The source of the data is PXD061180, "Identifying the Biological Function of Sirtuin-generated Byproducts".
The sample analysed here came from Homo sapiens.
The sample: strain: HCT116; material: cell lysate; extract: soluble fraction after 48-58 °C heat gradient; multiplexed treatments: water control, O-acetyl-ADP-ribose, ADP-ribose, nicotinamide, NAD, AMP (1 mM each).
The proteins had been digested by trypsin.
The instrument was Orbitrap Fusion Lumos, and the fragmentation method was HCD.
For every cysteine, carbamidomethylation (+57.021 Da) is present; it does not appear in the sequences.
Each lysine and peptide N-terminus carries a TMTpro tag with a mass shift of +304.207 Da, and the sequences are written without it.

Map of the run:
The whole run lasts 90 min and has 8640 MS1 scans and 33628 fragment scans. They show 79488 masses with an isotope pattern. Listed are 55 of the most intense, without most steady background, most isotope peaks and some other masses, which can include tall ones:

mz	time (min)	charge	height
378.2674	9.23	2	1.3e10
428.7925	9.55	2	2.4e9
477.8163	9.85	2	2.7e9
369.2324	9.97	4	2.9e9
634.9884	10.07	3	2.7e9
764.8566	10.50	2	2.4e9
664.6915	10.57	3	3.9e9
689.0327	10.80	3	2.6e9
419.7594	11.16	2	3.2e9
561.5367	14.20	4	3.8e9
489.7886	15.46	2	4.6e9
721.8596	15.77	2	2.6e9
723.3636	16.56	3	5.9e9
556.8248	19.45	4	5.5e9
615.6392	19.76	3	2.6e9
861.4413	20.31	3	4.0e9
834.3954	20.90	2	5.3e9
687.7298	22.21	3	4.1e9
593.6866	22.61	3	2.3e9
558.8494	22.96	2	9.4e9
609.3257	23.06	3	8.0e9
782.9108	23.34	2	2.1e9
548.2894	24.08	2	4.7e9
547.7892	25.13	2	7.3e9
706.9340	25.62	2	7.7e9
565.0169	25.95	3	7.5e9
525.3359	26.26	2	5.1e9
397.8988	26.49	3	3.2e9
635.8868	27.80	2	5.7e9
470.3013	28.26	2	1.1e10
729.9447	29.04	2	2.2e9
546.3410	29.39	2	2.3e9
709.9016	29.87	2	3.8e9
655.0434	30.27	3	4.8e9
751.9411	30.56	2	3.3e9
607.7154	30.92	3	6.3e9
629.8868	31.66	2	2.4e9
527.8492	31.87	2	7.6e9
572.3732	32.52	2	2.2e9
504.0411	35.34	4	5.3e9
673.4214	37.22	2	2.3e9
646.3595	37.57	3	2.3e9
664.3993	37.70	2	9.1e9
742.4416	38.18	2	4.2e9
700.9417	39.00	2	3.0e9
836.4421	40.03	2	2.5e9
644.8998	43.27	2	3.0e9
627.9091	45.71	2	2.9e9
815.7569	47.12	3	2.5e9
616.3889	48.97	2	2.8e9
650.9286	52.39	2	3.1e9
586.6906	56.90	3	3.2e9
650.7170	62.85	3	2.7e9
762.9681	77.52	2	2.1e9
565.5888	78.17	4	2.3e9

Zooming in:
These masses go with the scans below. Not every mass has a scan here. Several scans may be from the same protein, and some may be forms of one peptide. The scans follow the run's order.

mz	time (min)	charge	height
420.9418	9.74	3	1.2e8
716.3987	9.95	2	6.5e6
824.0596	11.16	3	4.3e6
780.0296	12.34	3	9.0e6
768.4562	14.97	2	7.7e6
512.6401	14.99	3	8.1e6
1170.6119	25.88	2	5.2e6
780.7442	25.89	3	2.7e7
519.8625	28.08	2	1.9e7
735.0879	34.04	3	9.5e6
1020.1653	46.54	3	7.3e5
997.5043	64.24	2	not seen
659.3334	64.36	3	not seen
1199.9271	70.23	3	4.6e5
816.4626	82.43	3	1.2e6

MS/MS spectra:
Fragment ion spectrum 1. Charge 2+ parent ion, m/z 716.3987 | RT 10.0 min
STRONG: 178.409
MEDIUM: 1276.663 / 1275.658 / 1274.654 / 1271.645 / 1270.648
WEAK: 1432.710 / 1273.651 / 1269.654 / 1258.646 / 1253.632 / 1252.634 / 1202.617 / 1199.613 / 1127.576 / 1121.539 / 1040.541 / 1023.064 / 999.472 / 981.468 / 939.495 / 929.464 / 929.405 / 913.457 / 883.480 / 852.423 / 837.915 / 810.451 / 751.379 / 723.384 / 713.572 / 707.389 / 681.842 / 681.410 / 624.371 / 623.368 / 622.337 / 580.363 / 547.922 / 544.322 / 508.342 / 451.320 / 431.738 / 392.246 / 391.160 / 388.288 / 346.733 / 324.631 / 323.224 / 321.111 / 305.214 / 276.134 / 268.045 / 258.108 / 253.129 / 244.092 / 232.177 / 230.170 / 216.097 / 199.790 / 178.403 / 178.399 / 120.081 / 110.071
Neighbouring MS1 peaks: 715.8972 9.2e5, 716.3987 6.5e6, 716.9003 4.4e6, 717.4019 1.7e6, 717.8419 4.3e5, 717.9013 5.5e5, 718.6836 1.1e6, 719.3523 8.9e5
Labelled peaks: y1 451.320; y2 580.363; y3 681.410; y4 810.451; y5 939.495; y6 1040.541; b1 392.246; b3 622.337; b4 751.379; b5 852.423; b6 981.468; a4 723.384; precursor-H2O 2+ 707.389; cleaved tag 305.214
ID: STEETEK - 0.90
Protein: Remodeling and spacing factor 1 (RSF1, Q96T23)

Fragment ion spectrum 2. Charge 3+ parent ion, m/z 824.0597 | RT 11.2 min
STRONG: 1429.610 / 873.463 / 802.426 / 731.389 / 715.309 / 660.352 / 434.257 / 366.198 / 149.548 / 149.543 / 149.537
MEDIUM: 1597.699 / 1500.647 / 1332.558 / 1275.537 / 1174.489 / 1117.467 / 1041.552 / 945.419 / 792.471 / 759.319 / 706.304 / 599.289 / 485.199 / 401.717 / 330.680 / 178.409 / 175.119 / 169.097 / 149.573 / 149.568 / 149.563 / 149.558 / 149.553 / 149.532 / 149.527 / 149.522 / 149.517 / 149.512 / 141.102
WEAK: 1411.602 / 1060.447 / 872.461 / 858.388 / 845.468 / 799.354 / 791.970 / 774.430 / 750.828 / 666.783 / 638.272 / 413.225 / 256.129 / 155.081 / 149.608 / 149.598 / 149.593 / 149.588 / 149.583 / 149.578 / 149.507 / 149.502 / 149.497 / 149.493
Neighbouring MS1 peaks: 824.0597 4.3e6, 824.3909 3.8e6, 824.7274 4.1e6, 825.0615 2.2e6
Labelled peaks: y1 175.119; y3 413.225; y5 599.289; y6 759.319; y7 858.388; y8 945.419; y9 1060.447; y10 1117.467; y11 1174.489; y12 1275.537; y12 2+ 638.272; y13 1332.558; y13 2+ 666.783; y14 1429.610; y14 2+ 715.309; y15 1500.647; y15 2+ 750.828; y16 1597.699; y16 2+ 799.354; b1 434.257; b3 660.352; b4 731.389; b5 802.426; b6 873.463; b8 1041.552; y14-H2O 1411.602; y14-H2O 2+ 706.304; a5 774.430; a6 845.468; internal AP-CO 141.102; internal PG 155.081; internal AP 169.097; internal PGT 256.129; internal PGTGGD 485.199
ID: EPEAAAPAPGTGGDSVCGETHR - 0.99
Protein: Golgin subfamily A member 2 (GOLGA2, Q08379)

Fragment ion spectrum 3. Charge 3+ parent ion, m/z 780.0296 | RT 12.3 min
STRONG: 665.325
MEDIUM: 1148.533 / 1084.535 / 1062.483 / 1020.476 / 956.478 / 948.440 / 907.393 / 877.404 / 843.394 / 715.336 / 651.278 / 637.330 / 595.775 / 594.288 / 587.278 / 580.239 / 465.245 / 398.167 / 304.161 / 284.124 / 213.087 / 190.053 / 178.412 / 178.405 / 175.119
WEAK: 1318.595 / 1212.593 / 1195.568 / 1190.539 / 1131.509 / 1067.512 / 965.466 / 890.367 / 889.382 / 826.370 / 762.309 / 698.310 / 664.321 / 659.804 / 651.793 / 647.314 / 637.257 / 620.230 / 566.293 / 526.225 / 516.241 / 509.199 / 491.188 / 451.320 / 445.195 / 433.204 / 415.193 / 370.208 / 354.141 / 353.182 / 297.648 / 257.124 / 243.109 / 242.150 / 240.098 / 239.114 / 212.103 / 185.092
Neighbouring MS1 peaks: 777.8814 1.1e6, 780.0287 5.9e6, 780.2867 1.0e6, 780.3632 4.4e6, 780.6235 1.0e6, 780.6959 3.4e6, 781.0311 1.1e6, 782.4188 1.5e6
Labelled peaks: y1 175.119; y2 304.161; y3 433.204; y4 580.239; y5 651.278; y7 907.393; y8 1020.476; y9 1148.533; b1 465.245; b2 594.288; b3 665.325; b5 877.404; b6 948.440; b7 1062.483; b8 1190.539; b9 1318.595; y3-H2O 415.193; y4-CH4SO 516.241; y5-CH4SO 587.278; y6-CH4SO 715.336; y6-NH3 762.309; y7-CH4SO 843.394; y7-H2O 889.382; y7-NH3 890.367; y7-H2O 2+ 445.195; y8-CH4SO 956.478; y9-CH4SO 1084.535; y9-NH3 1131.509; y10-CH4SO 1212.593; b3-H2O 647.314; a2 566.293; a3 637.330; internal PD-CO 185.092; internal PD 213.087; internal QL 242.150; internal NQ 243.109; internal QQ 257.124; internal APD 284.124; internal QQL 370.208; internal PDAN 398.167; internal PDANQ 526.225
ID: CEAPDANQQLQQAM(ox)EER - 0.99
Protein: Golgin subfamily A member 2 (GOLGA2, Q08379)

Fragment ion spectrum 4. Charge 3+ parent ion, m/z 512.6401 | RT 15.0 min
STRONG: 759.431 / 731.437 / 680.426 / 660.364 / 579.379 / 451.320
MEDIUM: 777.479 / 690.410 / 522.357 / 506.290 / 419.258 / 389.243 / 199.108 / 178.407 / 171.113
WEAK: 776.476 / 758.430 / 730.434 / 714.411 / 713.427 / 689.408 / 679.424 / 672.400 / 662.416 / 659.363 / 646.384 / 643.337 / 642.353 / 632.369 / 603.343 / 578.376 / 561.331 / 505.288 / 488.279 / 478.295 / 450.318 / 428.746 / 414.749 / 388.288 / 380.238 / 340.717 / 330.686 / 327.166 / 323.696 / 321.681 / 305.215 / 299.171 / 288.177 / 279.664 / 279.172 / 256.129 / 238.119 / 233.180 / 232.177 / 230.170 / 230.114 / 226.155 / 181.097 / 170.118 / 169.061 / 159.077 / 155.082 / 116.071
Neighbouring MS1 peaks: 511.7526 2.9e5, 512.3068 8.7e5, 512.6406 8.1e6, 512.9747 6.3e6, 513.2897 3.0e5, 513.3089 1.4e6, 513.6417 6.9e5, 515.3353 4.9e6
Labelled peaks: y1 451.320; y2 522.357; y3 579.379; y4 680.426; y4 2+ 340.717; y5 777.479; y5 2+ 389.243; b1 419.258; b2 506.290; b3 603.343; b4 660.364; b5 759.431; y4-H2O 662.416; y5-H2O 2+ 380.238; b2-H2O 488.279; b4-H2O 642.353; b4-NH3 643.337; a2 478.295; a4 632.369; a5 731.437; internal PG 155.082; internal TG 159.077; internal PT-CO 171.113; internal PT-H2O 181.097; internal PT 199.108; internal TGA 230.114; internal PTG-H2O 238.119; internal PTG 256.129; internal PTGA 327.166; cleaved tag 305.215
ID: NSPGVPTGAK - 0.99
Protein: Golgin subfamily A member 2 (GOLGA2, Q08379)

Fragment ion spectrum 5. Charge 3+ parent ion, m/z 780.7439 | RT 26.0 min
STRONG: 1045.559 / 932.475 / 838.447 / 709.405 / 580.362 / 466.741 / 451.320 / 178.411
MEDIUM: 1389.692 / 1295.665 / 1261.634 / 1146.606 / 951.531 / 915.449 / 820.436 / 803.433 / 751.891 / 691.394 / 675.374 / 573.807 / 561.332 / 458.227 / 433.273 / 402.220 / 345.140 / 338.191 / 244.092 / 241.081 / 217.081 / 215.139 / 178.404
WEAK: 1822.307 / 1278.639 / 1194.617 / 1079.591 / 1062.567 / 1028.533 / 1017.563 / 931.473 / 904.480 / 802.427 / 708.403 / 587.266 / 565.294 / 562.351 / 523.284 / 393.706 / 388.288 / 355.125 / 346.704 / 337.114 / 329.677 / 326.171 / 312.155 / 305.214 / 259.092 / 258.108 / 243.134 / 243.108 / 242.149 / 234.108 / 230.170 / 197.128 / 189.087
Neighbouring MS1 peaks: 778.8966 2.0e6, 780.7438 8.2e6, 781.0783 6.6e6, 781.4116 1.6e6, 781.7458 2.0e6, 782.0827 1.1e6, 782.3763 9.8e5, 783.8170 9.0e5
Labelled peaks: y1 451.320; y2 580.362; y3 709.405; y4 838.447; y5 951.531; y6 1079.591; y7 1194.617; y8 1295.665; b1 433.273; b2 561.332; b3 675.374; b4 803.433; b5 932.475; b6 1045.559; b7 1146.606; b8 1261.634; b9 1389.692; y2-H2O 562.351; y3-H2O 691.394; y4-H2O 820.436; y6-NH3 1062.567; y8-NH3 1278.639; b5-NH3 915.449; b6-NH3 1028.533; a5 904.480; a6 1017.563; internal TD-CO 189.087; internal IT-H2O 197.128; internal IT 215.139; internal TD 217.081; internal EE-H2O 241.081; internal QL 242.149; internal QN 243.108; internal EI 243.134; internal DQ 244.092; internal QE 258.108; internal EE 259.092; internal TDQ 345.140; internal ITDQ 458.227; cleaved tag 305.214
ID: QQNQEITDQLEEEK - 0.99
Protein: Golgin subfamily A member 2 (GOLGA2, Q08379)

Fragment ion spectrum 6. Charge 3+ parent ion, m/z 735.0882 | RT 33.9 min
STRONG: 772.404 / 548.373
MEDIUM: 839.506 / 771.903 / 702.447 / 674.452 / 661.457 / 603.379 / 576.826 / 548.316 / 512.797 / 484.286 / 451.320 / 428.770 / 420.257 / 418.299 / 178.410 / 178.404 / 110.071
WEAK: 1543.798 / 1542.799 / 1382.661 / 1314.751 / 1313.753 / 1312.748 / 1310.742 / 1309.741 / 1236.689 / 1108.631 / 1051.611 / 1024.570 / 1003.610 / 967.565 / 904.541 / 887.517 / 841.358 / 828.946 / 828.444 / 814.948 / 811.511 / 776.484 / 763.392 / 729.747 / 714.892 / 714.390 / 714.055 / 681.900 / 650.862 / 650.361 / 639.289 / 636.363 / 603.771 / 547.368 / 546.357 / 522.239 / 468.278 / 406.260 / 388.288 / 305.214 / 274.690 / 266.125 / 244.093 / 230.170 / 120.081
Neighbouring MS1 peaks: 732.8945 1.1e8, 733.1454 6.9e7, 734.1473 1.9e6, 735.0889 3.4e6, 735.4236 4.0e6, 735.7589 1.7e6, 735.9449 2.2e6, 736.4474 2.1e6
Labelled peaks: y1 451.320; y2 548.373; y2 2+ 274.690; y3 661.457; y4 776.484; y5 904.541; y6 1051.611; y7 1108.631; y9 1236.689; b1 418.299; b2 546.357; b3 603.379; b4 702.447; b5 839.506; b5 2+ 420.257; b6 967.565; b6 2+ 484.286; b7 2+ 512.797; b8 2+ 548.316; b9 2+ 576.826; b10 2+ 650.361; b11 2+ 714.390; b12 1542.799; b12 2+ 771.903; b13 2+ 828.444; y5-NH3 887.517; b12-NH3 2+ 763.392; a4 674.452; a5 811.511; internal QD 244.093; internal HQ 266.125; imm(H) 110.071; imm(F) 120.081; cleaved tag 305.214; b10 2+ isotope 650.862; b11 2+ isotope 714.892; b13 2+ isotope 828.946; b12 isotope 1543.798
ID: LQGVHQGAGFQDIPK - 0.99
Protein: Translin (TSN, Q15631)

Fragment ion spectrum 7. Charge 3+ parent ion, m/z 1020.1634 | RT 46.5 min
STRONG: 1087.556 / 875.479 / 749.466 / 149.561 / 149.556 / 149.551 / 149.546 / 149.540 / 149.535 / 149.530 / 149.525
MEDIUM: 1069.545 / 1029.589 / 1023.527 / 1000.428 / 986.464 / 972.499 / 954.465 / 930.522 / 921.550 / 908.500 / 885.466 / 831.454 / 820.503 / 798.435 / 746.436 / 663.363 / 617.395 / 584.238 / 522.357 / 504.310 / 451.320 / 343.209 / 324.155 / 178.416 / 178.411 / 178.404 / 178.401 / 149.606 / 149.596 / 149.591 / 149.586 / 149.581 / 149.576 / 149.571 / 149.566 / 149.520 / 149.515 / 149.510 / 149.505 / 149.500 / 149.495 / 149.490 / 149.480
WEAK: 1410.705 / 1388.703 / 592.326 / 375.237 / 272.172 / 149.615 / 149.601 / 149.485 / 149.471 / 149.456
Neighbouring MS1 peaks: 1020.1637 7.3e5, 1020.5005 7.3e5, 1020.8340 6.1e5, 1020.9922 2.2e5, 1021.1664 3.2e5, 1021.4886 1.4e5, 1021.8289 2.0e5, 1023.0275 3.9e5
Labelled peaks: y1 451.320; y2 522.357; y4 798.435; y5 885.466; y6 972.499; y15 2+ 986.464; b2 504.310; b3 617.395; b4 746.436; b5 875.479; b7 1087.556; b10 1410.705; y6-CH4SO 908.500; y7-CH4SO 1023.527; y15-CH4SO 2+ 954.465; b7-H2O 1069.545; internal PPE 324.155; internal PPEME 584.238
ID: AQIEEPDPPEMETSLDSSEM(ox)AK - 0.99
Protein: Remodeling and spacing factor 1 (RSF1, Q96T23)

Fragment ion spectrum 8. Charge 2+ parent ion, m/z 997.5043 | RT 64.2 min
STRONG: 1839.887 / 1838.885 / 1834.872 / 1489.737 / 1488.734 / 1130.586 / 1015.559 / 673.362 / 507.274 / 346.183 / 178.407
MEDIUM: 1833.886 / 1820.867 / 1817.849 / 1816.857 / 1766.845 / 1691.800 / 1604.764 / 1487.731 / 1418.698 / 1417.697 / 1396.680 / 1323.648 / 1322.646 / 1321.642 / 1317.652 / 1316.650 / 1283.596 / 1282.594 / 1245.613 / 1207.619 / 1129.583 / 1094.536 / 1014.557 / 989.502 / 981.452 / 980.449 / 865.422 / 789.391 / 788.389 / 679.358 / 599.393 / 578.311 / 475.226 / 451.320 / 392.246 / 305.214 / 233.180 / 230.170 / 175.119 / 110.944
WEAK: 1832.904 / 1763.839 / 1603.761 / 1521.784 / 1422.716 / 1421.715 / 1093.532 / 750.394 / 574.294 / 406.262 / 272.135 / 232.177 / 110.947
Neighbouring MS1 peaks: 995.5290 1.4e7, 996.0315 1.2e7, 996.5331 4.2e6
Labelled peaks: y1 175.119; y3 346.183; y4 475.226; y5 574.294; y6 673.362; y7 788.389; y9 1014.557; y10 1129.583; y14 1487.731; b1 392.246; b2 507.274; b3 578.311; b4 679.358; b5 750.394; b6 865.422; b7 980.449; b8 1093.532; b10 1321.642; y2-NH3 272.135; cleaved tag 305.214
ID: SDATADDLIDVVEGNR - 0.99
Protein: Developmentally-regulated GTP-binding protein 1 (DRG1, Q9Y295)

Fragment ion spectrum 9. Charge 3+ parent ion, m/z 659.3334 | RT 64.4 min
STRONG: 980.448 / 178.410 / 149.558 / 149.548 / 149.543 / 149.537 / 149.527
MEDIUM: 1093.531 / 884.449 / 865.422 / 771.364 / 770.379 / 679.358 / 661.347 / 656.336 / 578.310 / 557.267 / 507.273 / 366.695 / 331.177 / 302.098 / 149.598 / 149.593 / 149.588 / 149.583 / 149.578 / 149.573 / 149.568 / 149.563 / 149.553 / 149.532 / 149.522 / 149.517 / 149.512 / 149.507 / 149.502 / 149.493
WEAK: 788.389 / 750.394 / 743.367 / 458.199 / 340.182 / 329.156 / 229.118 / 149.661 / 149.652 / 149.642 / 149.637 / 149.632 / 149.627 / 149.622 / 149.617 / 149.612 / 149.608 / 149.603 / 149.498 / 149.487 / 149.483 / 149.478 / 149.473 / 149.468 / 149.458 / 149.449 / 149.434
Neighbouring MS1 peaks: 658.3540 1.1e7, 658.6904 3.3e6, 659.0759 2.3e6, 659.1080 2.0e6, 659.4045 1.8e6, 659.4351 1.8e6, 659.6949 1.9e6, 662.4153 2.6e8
Relative to scan 8, this peptide measures about 18.02 Da lighter. Recurring here: that scan's b2, b3, b4, b5, b6, b7 and b8. Moved by the same mass: scan 8's y7 to 770.379.
Labelled peaks: y7 770.379; b2 507.273; b3 578.310; b4 679.358; b5 750.394; b6 865.422; b7 980.448; b8 1093.531; y3-NH3 329.156; y4-NH3 458.199; y5-NH3 557.267; y6-NH3 656.336; b4-H2O 661.347; internal ADD 302.098
ID: SDATADDLID(-h2o)VVEGNR - 0.75 or something else - 0.25
Protein: Developmentally-regulated GTP-binding protein 1 (DRG1, Q9Y295), if the peptide is right

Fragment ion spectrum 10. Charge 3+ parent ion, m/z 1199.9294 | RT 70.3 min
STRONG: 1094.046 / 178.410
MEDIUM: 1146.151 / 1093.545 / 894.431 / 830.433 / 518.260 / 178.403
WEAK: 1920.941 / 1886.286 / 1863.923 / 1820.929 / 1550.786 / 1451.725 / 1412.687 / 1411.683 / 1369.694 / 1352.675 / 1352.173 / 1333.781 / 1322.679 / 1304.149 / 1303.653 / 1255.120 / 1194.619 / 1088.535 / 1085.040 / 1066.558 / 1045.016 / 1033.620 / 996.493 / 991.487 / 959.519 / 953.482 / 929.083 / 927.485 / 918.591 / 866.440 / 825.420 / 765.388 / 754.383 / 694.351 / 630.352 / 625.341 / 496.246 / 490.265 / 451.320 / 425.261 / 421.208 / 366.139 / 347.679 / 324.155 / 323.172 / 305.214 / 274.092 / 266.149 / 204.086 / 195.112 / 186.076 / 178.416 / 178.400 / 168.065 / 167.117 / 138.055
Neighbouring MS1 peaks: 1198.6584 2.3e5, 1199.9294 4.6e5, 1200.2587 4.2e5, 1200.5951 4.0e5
Labelled peaks: y3 425.261; y5 625.341; y6 754.383; y7 825.420; y8 953.482; y9 1066.558; y10 1194.619; y11 1322.679; y12 1451.725; y13 1550.786; y16 1863.923; y17 1920.941; y18 2+ 996.493; y19 2+ 1045.016; y20 2+ 1093.545; y23 2+ 1255.120; y24 2+ 1303.653; y25 2+ 1352.173; b3 694.351; b4 765.388; b5 894.431; b6 991.487; b7 1088.535; b10 1411.683; y20-NH3 2+ 1085.040; b3-CH4SO 630.352; b5-CH4SO 830.433; b6-CH4SO 927.485; a5 866.440; internal PPA 266.149; internal PPAG 323.172; internal EPP 324.155; internal EPPP 421.208; internal PPPPE 518.260; cleaved tag 305.214; y20 2+ isotope 1094.046; y24 2+ isotope 1304.149; y25 2+ isotope 1352.675; b10 isotope 1412.687
ID: NQM(ox)AEPPPPEPPAGPSEVEQQLQAEAEHLR via the M+1 peak - 0.99
Protein: Golgin subfamily A member 2 (GOLGA2, Q08379)

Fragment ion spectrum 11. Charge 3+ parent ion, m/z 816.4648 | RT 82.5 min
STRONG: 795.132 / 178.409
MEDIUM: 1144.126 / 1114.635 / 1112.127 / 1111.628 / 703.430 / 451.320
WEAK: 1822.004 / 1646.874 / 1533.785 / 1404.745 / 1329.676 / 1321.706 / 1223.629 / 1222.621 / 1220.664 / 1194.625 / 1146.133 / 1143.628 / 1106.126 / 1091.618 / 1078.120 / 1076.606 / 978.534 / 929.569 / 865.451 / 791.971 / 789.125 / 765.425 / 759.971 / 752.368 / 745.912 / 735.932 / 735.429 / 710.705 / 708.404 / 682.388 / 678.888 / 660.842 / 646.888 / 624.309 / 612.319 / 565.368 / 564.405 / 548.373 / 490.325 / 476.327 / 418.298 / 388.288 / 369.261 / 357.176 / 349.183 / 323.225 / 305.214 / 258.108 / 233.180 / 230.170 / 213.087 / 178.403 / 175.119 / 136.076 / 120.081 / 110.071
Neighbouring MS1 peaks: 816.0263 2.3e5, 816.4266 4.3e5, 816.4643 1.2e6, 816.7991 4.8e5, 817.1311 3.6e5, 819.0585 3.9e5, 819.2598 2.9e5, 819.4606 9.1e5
Labelled peaks: y1 175.119; y3 349.183; y5 624.309; y6 752.368; y7 865.451; y8 978.534; y9 1091.618; y10 1220.664; y11 1321.706; b1 2+ 369.261; b3 2+ 490.325; b6 2+ 678.888; b7 2+ 735.429; b8 2+ 791.971; y12-CH4SO 1404.745; y13-CH4SO 1533.785; y14-CH4SO 1646.874; precursor-CH4SO 3+ 795.132; imm(F) 120.081; cleaved tag 305.214; b7 2+ isotope 735.932
ID: KLEM(ox)TELLLQQFSSR - 0.90
Protein: Golgin subfamily A member 2 (GOLGA2, Q08379)

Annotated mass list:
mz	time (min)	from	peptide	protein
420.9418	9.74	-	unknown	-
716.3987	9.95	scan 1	STEETEK	RSF1
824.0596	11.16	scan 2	EPEAAAPAPGTGGDSVCGETHR	GOLGA2
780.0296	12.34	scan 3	CEAPDANQQLQQAM(ox)EER	GOLGA2
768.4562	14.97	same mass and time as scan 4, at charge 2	NSPGVPTGAK	GOLGA2
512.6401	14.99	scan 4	NSPGVPTGAK	GOLGA2
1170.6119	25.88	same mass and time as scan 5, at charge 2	QQNQEITDQLEEEK	GOLGA2
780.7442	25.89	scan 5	QQNQEITDQLEEEK	GOLGA2
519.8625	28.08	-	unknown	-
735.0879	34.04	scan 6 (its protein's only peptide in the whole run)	LQGVHQGAGFQDIPK	TSN (rests on one peptide)
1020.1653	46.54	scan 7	AQIEEPDPPEMETSLDSSEM(ox)AK	RSF1
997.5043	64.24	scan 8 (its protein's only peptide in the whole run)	SDATADDLIDVVEGNR	DRG1 (rests on one peptide)
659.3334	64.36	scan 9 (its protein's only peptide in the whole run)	SDATADDLID(-h2o)VVEGNR (uncertain)	DRG1, if the peptide is right (rests on one peptide)
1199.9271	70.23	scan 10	NQM(ox)AEPPPPEPPAGPSEVEQQLQAEAEHLR via the M+1 peak	GOLGA2
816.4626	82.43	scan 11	KLEM(ox)TELLLQQFSSR	GOLGA2

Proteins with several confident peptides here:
- Scans 1 and 7: 2 peptides of Remodeling and spacing factor 1 (RSF1, Q96T23). These scans cover residues 367-373 and 527-548 of its 1441 residues.
- Scans 2, 3, 4, 5, 10 and 11: 6 peptides of Golgin subfamily A member 2 (GOLGA2, Q08379). These scans cover residues 36-45, 189-202, 341-372, 444-473 and 778-799 of its 1002 residues.